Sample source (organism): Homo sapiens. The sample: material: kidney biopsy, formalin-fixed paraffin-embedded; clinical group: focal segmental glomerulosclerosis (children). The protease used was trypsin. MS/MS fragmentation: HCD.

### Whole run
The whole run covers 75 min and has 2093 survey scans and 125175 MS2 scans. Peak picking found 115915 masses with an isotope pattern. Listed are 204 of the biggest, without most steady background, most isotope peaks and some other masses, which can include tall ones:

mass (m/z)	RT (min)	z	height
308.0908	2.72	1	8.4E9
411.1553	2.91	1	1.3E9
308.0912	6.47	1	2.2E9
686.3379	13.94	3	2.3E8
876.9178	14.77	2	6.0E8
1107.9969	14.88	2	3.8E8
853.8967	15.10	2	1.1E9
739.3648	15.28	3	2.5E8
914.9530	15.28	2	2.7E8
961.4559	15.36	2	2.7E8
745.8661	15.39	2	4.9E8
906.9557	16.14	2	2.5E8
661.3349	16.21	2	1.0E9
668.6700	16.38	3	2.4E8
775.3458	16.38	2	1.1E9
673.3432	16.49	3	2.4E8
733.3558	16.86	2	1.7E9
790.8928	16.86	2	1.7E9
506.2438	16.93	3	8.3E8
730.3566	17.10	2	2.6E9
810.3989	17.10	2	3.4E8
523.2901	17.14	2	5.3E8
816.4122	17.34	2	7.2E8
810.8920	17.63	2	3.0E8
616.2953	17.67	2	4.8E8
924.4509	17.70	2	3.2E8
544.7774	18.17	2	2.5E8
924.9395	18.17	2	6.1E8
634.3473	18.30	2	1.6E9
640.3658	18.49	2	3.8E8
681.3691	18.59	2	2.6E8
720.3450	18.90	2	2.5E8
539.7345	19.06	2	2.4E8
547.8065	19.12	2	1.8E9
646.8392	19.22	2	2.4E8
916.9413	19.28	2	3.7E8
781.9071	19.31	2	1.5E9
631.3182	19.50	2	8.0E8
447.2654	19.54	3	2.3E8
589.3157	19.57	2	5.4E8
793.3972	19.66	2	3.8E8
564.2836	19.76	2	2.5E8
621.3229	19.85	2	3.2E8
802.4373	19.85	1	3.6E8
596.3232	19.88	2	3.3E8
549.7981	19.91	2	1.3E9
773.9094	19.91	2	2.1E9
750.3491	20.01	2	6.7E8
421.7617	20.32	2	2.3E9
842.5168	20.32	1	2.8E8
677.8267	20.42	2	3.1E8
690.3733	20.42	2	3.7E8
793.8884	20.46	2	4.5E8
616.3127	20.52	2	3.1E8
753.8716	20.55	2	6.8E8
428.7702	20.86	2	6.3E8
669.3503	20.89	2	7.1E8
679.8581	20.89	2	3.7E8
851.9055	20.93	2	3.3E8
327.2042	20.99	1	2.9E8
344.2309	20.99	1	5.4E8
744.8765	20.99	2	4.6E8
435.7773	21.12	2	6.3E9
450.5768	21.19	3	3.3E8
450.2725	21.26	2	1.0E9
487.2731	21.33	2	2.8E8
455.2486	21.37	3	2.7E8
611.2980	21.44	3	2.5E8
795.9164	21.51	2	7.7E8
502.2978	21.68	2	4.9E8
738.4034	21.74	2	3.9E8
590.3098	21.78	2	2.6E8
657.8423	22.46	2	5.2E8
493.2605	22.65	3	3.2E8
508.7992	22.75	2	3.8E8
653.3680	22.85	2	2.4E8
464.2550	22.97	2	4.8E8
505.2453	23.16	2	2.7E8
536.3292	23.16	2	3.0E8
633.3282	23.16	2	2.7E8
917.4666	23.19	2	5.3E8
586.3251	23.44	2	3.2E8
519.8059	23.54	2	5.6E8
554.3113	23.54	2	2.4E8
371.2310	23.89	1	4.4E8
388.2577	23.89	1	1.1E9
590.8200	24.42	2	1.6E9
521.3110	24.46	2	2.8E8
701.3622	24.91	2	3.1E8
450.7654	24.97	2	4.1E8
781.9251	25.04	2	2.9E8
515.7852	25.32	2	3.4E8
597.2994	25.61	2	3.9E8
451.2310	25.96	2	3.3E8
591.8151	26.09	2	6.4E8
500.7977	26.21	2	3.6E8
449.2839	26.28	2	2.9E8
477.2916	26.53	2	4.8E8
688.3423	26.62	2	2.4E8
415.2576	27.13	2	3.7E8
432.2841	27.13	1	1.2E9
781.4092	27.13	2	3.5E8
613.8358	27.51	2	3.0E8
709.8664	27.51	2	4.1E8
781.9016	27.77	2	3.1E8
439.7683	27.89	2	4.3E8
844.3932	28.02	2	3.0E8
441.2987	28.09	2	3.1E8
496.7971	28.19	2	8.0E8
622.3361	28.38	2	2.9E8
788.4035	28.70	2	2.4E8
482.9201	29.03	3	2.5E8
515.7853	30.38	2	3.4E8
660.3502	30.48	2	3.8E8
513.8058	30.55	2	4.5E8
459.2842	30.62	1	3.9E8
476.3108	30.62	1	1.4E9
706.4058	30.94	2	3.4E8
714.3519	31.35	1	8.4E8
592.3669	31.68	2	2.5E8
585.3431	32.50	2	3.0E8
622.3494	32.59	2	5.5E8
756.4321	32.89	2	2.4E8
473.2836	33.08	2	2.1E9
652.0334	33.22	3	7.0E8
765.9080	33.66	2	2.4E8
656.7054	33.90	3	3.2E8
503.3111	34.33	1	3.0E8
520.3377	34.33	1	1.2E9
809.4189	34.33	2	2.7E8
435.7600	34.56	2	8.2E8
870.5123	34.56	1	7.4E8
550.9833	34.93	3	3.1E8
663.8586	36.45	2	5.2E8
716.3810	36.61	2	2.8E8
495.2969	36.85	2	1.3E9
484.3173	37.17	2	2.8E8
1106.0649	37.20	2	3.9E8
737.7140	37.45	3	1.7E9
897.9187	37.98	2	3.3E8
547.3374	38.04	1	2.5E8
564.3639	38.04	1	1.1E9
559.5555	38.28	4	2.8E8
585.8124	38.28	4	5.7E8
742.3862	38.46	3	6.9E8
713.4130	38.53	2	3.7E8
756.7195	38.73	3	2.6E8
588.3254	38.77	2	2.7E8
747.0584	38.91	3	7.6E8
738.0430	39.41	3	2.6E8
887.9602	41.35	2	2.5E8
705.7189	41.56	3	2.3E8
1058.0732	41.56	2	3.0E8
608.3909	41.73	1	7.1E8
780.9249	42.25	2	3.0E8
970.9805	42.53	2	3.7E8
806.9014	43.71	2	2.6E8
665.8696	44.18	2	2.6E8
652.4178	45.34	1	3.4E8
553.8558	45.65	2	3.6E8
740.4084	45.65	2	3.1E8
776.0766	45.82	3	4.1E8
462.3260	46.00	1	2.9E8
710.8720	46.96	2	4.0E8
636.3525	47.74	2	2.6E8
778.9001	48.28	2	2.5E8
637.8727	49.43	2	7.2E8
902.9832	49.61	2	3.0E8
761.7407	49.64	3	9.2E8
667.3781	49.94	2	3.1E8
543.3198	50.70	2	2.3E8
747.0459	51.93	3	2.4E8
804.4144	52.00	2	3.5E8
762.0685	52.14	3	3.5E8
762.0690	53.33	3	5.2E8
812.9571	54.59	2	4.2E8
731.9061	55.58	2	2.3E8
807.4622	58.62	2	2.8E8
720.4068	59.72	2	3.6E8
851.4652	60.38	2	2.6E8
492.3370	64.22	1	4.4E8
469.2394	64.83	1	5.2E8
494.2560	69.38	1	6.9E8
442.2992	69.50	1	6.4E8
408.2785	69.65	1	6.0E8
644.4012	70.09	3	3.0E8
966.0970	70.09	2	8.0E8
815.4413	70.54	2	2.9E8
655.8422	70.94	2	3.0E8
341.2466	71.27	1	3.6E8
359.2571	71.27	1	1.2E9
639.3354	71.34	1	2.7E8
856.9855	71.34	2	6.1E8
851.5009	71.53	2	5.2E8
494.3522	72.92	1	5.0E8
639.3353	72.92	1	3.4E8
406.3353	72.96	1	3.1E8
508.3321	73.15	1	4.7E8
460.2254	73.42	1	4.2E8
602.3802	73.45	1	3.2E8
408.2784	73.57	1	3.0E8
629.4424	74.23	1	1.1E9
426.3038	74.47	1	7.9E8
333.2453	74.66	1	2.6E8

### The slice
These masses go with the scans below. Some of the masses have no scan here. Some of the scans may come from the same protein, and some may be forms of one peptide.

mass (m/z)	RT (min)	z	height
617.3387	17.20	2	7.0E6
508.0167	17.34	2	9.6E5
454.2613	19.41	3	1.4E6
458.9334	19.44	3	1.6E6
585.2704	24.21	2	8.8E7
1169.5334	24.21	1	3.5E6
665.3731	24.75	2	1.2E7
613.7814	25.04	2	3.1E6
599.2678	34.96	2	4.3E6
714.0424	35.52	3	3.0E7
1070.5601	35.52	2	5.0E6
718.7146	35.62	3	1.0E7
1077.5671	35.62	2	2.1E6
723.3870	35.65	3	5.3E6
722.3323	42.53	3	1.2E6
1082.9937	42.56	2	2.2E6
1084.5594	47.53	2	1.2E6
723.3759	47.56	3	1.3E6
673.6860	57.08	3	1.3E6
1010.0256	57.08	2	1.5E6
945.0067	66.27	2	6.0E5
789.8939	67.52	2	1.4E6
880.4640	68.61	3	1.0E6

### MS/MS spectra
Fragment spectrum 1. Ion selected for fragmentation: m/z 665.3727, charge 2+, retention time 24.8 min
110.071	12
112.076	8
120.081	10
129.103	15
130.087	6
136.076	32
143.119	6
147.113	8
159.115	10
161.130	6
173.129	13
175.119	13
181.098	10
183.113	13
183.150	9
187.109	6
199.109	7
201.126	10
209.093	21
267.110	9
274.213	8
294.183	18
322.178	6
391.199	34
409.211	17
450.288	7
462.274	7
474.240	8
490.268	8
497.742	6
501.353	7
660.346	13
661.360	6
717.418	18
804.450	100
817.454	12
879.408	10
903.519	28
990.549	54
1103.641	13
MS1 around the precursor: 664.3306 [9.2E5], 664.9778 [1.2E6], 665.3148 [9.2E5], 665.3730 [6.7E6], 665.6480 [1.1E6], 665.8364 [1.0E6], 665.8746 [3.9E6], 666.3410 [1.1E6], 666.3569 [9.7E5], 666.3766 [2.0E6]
Proposed peptides:
#1 EPISVSSE[Methyl]QVLK - about even
#2 EPISVSSEQVLK[Methyl] - less likely
From: Carbonic anhydrase 2 (CA2, P00918), if the peptide is right
Matched peaks (best match): 147.113 [y1], 717.418 [y6], 804.450 [y7], 903.519 [y8], 990.549 [y9], 1103.641 [y10], 129.103 [y1-H2O], 130.087 [y1-NH3], 209.093 [b2-H2O], 322.178 [b3-H2O], 409.211 [b4-H2O], 199.109 [a2], 159.115 [internal-SV-CO], 173.129 [internal-IS-CO], 183.113 [internal-IS-H2O], 187.109 [internal-SV], 201.126 [internal-IS]

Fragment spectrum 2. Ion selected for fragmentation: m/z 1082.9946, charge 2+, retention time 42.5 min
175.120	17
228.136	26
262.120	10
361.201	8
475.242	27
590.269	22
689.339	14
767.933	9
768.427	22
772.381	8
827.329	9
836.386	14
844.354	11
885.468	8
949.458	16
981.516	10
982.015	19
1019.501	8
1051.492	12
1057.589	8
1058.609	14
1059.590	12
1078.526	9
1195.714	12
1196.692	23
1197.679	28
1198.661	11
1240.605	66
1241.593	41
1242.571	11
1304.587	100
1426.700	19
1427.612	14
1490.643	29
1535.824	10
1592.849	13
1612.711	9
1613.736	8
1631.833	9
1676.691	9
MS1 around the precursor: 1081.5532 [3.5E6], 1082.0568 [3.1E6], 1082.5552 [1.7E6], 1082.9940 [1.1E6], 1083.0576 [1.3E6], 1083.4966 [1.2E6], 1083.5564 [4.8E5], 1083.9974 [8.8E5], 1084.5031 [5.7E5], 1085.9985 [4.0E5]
Proposed peptides:
#1 LNFNGEGEPEELM[Oxidation]VDNWR - almost certain
From: Carbonic anhydrase 2 (CA2, P00918)
Matched peaks: 175.120 [y1], 361.201 [y2], 475.242 [y3], 590.269 [y4], 689.339 [y5], 836.386 [y6], 949.458 [y7], 1304.587 [y10], 1490.643 [y12], 1676.691 [y14], 228.136 [b2], 1240.605 [y10-CH4SO], 844.354 [b8-NH3], 262.120 [internal-NF]

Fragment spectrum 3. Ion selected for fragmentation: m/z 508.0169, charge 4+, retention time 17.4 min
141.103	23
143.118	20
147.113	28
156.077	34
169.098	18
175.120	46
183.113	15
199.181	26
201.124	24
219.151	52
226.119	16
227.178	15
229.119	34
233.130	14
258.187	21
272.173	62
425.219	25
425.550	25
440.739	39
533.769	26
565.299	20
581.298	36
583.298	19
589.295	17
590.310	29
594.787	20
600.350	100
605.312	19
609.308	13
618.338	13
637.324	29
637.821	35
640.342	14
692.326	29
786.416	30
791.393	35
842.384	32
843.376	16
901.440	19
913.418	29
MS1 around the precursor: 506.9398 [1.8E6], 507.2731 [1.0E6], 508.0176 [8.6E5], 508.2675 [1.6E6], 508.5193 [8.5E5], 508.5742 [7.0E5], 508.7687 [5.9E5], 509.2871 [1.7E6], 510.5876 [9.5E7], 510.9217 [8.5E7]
Proposed peptides:
#1 LPAHGQM[Oxidation]VLGEPRPEEPR - more likely than not
From: FRAS1-related extracellular matrix protein 1 (FREM1, Q5H8C1), if the peptide is right
Matched peaks: 175.120 [y1], 272.173 [y2], 440.739 [y7++], 533.769 [y9++], 590.310 [y10++], 583.298 [y15+++], 609.308 [y5-H2O], 581.298 [y10-H2O++], 901.440 [y16-NH3++]

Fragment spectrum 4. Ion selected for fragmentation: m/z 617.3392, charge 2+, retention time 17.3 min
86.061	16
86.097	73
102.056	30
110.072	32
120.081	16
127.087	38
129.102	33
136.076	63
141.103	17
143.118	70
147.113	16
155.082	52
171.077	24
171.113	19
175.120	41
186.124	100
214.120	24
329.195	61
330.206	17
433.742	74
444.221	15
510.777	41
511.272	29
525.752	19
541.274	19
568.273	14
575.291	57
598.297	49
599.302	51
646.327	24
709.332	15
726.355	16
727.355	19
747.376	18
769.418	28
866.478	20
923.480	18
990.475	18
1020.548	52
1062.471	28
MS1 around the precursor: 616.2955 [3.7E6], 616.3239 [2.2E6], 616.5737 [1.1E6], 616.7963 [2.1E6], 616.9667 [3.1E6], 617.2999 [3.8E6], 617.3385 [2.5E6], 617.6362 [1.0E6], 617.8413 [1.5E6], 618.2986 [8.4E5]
Proposed peptides: unidentified
Part of the spectrum fits: GLDGYQGPDGPR, 2+, precursor 616.29. Ions: 171.113 [b2], 175.120 [y1], 329.195 [y3], 444.221 [y4], 541.274 [y5], 598.297 [y6], 726.355 [y7]

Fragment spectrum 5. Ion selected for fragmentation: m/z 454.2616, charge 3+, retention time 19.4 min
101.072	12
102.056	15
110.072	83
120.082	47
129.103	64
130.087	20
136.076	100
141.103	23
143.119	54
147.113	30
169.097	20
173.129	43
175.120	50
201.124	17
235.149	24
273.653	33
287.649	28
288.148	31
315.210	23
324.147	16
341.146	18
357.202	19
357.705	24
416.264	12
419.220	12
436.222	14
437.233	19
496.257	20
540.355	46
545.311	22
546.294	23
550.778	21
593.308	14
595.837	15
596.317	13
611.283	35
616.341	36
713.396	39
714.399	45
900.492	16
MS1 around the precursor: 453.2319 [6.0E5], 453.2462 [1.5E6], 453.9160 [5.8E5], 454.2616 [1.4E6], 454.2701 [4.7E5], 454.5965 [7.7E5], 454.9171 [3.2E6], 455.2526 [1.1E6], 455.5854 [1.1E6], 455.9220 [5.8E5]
Proposed peptides:
#1 AVLK[Methyl]GGPLDGTYR - less likely
From: Carbonic anhydrase 2 (CA2, P00918), if the peptide is right
Matched peaks: 175.120 [y1], 496.257 [y4], 611.283 [y5], 595.837 [y11++], 540.355 [b6], 143.119 [a2], 136.076 [imm(Y)]

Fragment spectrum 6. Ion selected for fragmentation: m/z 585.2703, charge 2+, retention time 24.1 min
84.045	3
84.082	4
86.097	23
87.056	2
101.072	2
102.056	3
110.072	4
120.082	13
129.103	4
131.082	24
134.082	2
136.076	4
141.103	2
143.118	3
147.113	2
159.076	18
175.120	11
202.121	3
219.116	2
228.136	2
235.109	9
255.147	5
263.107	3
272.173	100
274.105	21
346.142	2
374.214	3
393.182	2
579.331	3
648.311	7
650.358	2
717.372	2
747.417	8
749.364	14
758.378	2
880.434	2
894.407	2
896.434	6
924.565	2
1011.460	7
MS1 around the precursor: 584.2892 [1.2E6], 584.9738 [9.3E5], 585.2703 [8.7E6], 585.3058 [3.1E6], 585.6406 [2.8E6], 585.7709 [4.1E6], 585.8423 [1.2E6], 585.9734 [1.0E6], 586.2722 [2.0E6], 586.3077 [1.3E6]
Proposed peptides:
#1 SADFTNFDPR - almost certain
From: Carbonic anhydrase 2 (CA2, P00918)
Matched peaks: 175.120 [y1], 272.173 [y2], 648.311 [y5], 749.364 [y6], 896.434 [y7], 1011.460 [y8], 159.076 [b2], 274.105 [b3], 255.147 [y2-NH3], 131.082 [a2], 87.056 [imm(N)], 120.082 [imm(F)]

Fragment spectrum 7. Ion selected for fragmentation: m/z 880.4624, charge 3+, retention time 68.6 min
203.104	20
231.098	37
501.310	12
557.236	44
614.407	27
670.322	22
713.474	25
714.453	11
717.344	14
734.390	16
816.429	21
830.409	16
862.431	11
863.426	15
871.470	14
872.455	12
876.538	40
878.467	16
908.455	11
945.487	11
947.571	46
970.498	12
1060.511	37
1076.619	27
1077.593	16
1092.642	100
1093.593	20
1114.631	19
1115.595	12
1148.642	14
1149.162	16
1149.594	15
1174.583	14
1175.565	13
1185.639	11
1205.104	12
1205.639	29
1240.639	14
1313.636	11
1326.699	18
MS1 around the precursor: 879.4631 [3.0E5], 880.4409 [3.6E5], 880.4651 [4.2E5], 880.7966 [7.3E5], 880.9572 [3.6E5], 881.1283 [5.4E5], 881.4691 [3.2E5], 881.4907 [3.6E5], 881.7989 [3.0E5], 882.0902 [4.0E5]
Proposed peptides:
#1 TEISFRPNDPK[Formyl]SYEAYVLNIVR - highly likely
From: Sodium/potassium-transporting ATPase subunit beta-1 (ATP1B1, P05026)
Matched peaks: 501.310 [y4], 614.407 [y5], 713.474 [y6], 876.538 [y7], 947.571 [y8], 1076.619 [y9], 1326.699 [y11], 231.098 [b2], 734.390 [b6], 945.487 [b8], 1060.511 [b9], 1313.636 [b11], 1174.583 [b20-H2O++], 203.104 [a2]

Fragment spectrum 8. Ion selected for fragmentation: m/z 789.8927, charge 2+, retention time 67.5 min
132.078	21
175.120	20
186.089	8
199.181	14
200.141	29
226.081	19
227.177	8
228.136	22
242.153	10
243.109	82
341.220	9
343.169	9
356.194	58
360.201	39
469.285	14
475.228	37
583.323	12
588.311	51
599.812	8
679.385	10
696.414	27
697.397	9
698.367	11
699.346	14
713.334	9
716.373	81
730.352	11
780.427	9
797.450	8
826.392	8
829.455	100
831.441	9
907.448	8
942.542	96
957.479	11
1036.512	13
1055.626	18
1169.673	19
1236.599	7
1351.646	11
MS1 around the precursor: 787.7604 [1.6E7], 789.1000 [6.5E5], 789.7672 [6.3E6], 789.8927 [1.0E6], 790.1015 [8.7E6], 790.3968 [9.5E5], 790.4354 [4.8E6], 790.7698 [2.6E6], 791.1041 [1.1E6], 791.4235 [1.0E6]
Proposed peptides:
#1 NLDSLEEDLDFLR - highly likely
From: Prefoldin subunit 3 (VBP1, P61758)
Matched peaks: 175.120 [y1], 907.448 [y7], 1036.512 [y8], 1236.599 [y10], 1351.646 [y11], 228.136 [b2], 343.169 [b3], 200.141 [a2]
Further peaks fit a co-eluting peptide: NQILNLTTDNANILLQIDNAR, 3+, precursor 789.77. Ions: 243.109 [b2], 356.194 [b3], 360.201 [y3], 475.228 [y4], 583.323 [b5], 588.311 [y5], 716.373 [y6], 829.455 [y7], 942.542 [y8], 1055.626 [y9], 1169.673 [y10]

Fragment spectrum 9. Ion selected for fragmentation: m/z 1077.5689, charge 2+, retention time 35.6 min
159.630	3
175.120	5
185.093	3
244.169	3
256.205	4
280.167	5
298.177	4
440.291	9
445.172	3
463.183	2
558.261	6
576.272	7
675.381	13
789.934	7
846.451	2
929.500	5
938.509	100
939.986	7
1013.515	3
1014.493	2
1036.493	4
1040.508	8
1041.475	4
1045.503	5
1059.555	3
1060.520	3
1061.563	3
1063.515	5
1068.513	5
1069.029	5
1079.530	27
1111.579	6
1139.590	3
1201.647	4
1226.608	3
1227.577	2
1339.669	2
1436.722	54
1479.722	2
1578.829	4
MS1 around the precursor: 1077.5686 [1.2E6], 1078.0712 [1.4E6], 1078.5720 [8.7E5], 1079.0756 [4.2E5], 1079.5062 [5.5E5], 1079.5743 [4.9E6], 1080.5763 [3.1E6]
Proposed peptides:
#1 YDPSLK[Methyl]PLSVSYDQATSLR - highly likely
From: Carbonic anhydrase 2 (CA2, P00918)
Matched peaks: 175.120 [y1], 675.381 [y6], 1040.508 [y9], 1139.590 [y10], 1226.608 [y11], 1339.669 [y12], 1436.722 [y13], 1578.829 [y14], 789.934 [y14++], 938.509 [y17++], 463.183 [b4], 576.272 [b5], 1201.647 [b11], 1479.722 [b13], 929.500 [y17-H2O++], 445.172 [b4-H2O], 558.261 [b5-H2O], 1069.029 [p-NH3++], 185.093 [internal-PS], 256.205 [internal-LK[Methyl]], 280.167 [internal-PSL-H2O], 298.177 [internal-PSL], 440.291 [internal-PSLK[Methyl]]

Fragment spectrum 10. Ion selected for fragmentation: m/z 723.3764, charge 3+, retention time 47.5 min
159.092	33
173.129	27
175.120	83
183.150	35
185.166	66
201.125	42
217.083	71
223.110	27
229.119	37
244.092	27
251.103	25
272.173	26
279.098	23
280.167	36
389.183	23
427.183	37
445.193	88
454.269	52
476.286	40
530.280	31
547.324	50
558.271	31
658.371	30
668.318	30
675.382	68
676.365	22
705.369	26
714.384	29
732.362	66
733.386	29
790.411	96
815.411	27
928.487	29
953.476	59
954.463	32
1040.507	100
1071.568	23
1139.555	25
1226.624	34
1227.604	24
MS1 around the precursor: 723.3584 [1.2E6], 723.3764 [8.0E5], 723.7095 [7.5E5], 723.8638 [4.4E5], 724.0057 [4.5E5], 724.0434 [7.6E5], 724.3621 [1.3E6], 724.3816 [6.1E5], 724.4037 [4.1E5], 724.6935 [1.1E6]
Relative to scan 9, this peptide measures about 13.98 Da heavier. Shared peaks include scan 9's y1, y6, y9 and y11.
Proposed peptides:
#1 YDPSLK[Formyl]PLSVSYDQATSLR - highly likely
From: Carbonic anhydrase 2 (CA2, P00918)
Matched peaks: 175.120 [y1], 476.286 [y4], 547.324 [y5], 675.382 [y6], 790.411 [y7], 953.476 [y8], 1040.507 [y9], 1226.624 [y11], 279.098 [b2], 732.362 [b6], 251.103 [a2], 173.129 [internal-SL-CO], 201.125 [internal-SL], 244.092 [internal-DQ], 454.269 [internal-PSLK[Formyl]]

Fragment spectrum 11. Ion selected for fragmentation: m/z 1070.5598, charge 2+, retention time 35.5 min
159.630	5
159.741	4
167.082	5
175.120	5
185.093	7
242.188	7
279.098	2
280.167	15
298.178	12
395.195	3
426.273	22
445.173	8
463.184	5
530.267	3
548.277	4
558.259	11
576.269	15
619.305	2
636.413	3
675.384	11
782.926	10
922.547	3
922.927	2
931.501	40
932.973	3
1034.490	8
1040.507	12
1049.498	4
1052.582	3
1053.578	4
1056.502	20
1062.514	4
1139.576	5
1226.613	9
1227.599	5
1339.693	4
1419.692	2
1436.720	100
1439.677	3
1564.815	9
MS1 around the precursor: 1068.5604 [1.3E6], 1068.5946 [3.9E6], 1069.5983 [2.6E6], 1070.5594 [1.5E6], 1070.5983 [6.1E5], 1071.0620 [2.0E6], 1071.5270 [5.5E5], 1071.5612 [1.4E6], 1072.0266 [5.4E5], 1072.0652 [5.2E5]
Relative to scan 9, this peptide measures about 14.02 Da lighter. Shared peaks include that scan's b4, b5, y1, y6, y9, y10, y11 and y12. Shifted by that mass, divided by the ion's charge: scan 9's y14++ to 782.926, y17++ to 931.501.
Proposed peptides:
#1 YDPSLKPLSVSYDQATSLR - almost certain
From: Carbonic anhydrase 2 (CA2, P00918)
Matched peaks: 175.120 [y1], 675.384 [y6], 1040.507 [y9], 1139.576 [y10], 1226.613 [y11], 1339.693 [y12], 782.926 [y14++], 931.501 [y17++], 279.098 [b2], 463.184 [b4], 576.269 [b5], 445.173 [b4-H2O], 558.259 [b5-H2O], 548.277 [a5], 167.082 [internal-PS-H2O], 185.093 [internal-PS], 242.188 [internal-LK], 280.167 [internal-PSL-H2O], 298.178 [internal-PSL], 426.273 [internal-PSLK], 636.413 [internal-PSLKPL]

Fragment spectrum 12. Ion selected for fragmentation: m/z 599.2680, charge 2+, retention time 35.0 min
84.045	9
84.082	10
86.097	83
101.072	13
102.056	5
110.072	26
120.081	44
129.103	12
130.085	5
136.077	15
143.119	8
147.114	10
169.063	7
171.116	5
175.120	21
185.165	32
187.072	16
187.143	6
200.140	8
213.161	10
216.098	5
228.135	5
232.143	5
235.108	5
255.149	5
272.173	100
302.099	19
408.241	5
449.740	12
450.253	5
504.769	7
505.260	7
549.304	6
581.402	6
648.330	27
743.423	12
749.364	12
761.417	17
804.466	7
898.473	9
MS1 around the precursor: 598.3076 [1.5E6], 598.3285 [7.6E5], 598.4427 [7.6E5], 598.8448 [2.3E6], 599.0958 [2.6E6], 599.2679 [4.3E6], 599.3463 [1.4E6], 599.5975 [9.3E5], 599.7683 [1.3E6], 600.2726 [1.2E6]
Compared with scan 6, the neutral mass is about 28.00 Da heavier. Shared peaks include that scan's y1, y2 and y6. Moved by the same mass: scan 6's b2 to 187.072, b3 to 302.099.
Proposed peptides:
#1 [Formyl]-SADFTNFDPR - highly likely
From: Carbonic anhydrase 2 (CA2, P00918)
Matched peaks: 175.120 [y1], 272.173 [y2], 749.364 [y6], 187.072 [b2], 302.099 [b3], 255.149 [y2-NH3], 169.063 [b2-H2O], 120.081 [imm(F)]

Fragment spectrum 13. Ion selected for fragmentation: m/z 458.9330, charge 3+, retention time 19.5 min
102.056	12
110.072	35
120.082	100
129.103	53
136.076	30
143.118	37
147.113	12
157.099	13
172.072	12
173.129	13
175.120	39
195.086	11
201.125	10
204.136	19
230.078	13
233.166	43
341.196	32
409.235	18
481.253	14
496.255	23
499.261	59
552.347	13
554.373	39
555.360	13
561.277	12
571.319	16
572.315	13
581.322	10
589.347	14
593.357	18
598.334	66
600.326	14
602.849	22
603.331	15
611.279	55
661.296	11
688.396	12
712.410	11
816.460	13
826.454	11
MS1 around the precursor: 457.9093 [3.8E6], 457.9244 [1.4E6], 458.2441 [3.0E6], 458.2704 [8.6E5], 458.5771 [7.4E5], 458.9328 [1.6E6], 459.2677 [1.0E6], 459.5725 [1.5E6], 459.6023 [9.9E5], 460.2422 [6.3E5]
Proposed peptides:
#1 AVLK[Dimethyl]GGPLDGTYR - less likely
From: Carbonic anhydrase 2 (CA2, P00918), if the peptide is right
Matched peaks: 175.120 [y1], 496.255 [y4], 611.279 [y5], 602.849 [y11++], 554.373 [b6], 143.118 [a2], 136.076 [imm(Y)]

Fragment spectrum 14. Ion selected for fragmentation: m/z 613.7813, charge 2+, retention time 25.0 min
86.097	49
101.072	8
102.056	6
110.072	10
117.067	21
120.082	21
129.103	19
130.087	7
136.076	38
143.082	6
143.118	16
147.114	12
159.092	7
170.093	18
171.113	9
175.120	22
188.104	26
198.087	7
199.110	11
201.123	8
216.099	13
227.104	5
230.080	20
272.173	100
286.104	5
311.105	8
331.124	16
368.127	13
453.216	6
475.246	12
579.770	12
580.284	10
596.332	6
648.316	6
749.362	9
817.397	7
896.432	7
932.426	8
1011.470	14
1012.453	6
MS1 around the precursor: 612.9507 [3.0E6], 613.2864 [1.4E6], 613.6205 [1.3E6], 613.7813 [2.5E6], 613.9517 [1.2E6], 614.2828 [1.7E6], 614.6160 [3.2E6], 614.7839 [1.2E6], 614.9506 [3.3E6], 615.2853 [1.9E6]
Compared with scan 6, the neutral mass is about 57.02 Da heavier. The peaks in common include scan 6's y1, y2, y5, y6 and y7. Shifted by that mass: that scan's b2 to 216.099, b3 to 331.124.
Proposed peptides:
#1 [Carbamidomethyl]-SADFTNFDPR - more likely than not
From: Carbonic anhydrase 2 (CA2, P00918), if the peptide is right
Matched peaks: 175.120 [y1], 272.173 [y2], 648.316 [y5], 749.362 [y6], 896.432 [y7], 216.099 [b2], 331.124 [b3], 198.087 [b2-H2O], 117.067 [a1], 188.104 [a2], 120.082 [imm(F)]

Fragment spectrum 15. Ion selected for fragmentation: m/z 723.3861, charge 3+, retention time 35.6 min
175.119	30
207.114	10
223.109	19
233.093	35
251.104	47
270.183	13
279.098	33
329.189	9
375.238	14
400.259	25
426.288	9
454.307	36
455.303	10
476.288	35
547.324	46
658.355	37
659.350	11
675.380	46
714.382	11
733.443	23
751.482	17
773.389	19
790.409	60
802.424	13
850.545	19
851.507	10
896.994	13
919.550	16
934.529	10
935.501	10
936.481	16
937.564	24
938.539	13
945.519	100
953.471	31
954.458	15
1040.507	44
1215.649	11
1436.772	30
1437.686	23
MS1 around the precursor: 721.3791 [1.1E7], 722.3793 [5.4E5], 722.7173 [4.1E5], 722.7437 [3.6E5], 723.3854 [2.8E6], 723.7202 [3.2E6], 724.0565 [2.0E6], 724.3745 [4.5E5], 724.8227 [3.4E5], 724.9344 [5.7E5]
Against scan 11, this peptide measures about 28.03 Da heavier. The peaks in common include that scan's b2, y1, y6 and y9. Moved by the same mass, divided by the ion's charge: scan 11's y17++ to 945.519.
Proposed peptides:
#1 YDPSLK[Dimethyl]PLSVSYDQATSLR - highly likely
From: Carbonic anhydrase 2 (CA2, P00918)
Matched peaks: 175.119 [y1], 375.238 [y3], 476.288 [y4], 547.324 [y5], 675.380 [y6], 790.409 [y7], 953.471 [y8], 1040.507 [y9], 896.994 [y16++], 945.519 [y17++], 279.098 [b2], 1215.649 [b11], 658.355 [y6-NH3], 329.189 [y6-H2O++], 773.389 [y7-NH3], 714.382 [b6-H2O], 251.104 [a2], 454.307 [internal-PSLK[Dimethyl]]

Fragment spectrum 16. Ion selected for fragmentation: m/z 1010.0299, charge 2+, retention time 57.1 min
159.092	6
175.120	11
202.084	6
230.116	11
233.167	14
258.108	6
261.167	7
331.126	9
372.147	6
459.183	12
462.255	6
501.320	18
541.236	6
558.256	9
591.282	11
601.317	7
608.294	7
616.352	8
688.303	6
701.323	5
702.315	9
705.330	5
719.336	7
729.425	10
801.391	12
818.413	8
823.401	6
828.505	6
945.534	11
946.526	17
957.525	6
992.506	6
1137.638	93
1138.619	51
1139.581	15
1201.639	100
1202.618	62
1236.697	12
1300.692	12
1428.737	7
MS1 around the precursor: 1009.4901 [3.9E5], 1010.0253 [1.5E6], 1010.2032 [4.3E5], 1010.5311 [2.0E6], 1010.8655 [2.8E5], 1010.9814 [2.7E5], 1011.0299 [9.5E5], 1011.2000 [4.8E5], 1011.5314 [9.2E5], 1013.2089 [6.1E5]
Proposed peptides:
#1 FISNEQVPM[Oxidation]EVIDNVIR - highly likely
From: Iodotyrosine deiodinase 1 (IYD, Q6PHW0)
Matched peaks: 175.120 [y1], 501.320 [y4], 616.352 [y5], 729.425 [y6], 828.505 [y7], 957.525 [y8], 1201.639 [y10], 601.317 [y10++], 1300.692 [y11], 1428.737 [y12], 591.282 [b5], 719.336 [b6], 818.413 [b7], 1137.638 [y10-CH4SO], 1236.697 [y11-CH4SO], 701.323 [b6-H2O], 702.315 [b6-NH3], 801.391 [b7-NH3], 233.167 [a2], 202.084 [internal-SN], 230.116 [internal-EQ-CO], 258.108 [internal-EQ], 331.126 [internal-SNE], 459.183 [internal-SNEQ]

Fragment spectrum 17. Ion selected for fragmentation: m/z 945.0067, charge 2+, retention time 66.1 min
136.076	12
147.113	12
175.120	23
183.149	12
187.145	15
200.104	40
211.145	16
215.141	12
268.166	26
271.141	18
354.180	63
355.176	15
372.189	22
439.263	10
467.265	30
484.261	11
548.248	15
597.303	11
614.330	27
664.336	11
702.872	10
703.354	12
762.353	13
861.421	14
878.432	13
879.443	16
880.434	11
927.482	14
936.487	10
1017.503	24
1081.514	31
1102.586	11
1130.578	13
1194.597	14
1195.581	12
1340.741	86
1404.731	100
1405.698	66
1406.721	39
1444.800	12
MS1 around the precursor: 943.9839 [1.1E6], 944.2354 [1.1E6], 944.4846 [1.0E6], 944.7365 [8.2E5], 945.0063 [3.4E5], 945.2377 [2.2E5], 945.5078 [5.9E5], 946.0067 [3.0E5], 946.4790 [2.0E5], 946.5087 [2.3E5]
Proposed peptides:
#1 AQATIPLLGYVVDEM[Oxidation]PR - almost certain
From: FYVE, RhoGEF and PH domain-containing protein 4 (FGD4, Q96M96)
Matched peaks: 175.120 [y1], 548.248 [y4], 762.353 [y6], 861.421 [y7], 1081.514 [y9], 1194.597 [y10], 1404.731 [y12], 702.872 [y12++], 200.104 [b2], 271.141 [b3], 372.189 [b4], 1017.503 [y9-CH4SO], 354.180 [b4-H2O], 467.265 [b5-H2O], 936.487 [p-NH3++], 183.149 [internal-IP-CO], 187.145 [internal-TI-CO], 211.145 [internal-IP], 215.141 [internal-TI], 136.076 [imm(Y)]

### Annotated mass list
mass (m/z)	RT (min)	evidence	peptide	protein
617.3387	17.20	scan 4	no label	-
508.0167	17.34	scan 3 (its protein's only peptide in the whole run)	LPAHGQM[Oxidation]VLGEPRPEEPR (uncertain)	FREM1, if the peptide is right (rests on one peptide)
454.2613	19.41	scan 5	AVLK[Methyl]GGPLDGTYR (only a guess)	CA2, if the peptide is right
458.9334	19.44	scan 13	AVLK[Dimethyl]GGPLDGTYR (only a guess)	CA2, if the peptide is right
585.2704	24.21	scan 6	SADFTNFDPR	CA2
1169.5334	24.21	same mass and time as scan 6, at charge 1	SADFTNFDPR	CA2
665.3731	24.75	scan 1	EPISVSSE[Methyl]QVLK (only a guess)	CA2, if the peptide is right
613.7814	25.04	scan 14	[Carbamidomethyl]-SADFTNFDPR (uncertain)	CA2, if the peptide is right
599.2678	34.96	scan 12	[Formyl]-SADFTNFDPR	CA2
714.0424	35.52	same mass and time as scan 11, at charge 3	YDPSLKPLSVSYDQATSLR	CA2
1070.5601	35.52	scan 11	YDPSLKPLSVSYDQATSLR	CA2
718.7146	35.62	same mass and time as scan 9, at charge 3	YDPSLK[Methyl]PLSVSYDQATSLR	CA2
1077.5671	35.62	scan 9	YDPSLK[Methyl]PLSVSYDQATSLR	CA2
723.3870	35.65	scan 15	YDPSLK[Dimethyl]PLSVSYDQATSLR	CA2
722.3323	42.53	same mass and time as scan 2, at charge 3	LNFNGEGEPEELM[Oxidation]VDNWR	CA2
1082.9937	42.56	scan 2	LNFNGEGEPEELM[Oxidation]VDNWR	CA2
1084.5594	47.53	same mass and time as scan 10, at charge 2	YDPSLK[Formyl]PLSVSYDQATSLR	CA2
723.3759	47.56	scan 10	YDPSLK[Formyl]PLSVSYDQATSLR	CA2
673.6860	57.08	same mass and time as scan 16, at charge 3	FISNEQVPM[Oxidation]EVIDNVIR	IYD
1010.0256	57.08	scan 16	FISNEQVPM[Oxidation]EVIDNVIR	IYD
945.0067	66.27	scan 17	AQATIPLLGYVVDEM[Oxidation]PR	FGD4
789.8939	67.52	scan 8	NLDSLEEDLDFLR	VBP1
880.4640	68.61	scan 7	TEISFRPNDPK[Formyl]SYEAYVLNIVR	ATP1B1

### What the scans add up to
- Scans 2, 6, 9, 10, 11, 12 and 15: 3 peptides of Carbonic anhydrase 2 (CA2, P00918). These scans cover residues 40-58, 172-181 and 228-245 of its 260 residues. Scans 1, 5, 13 and 14 may belong here too.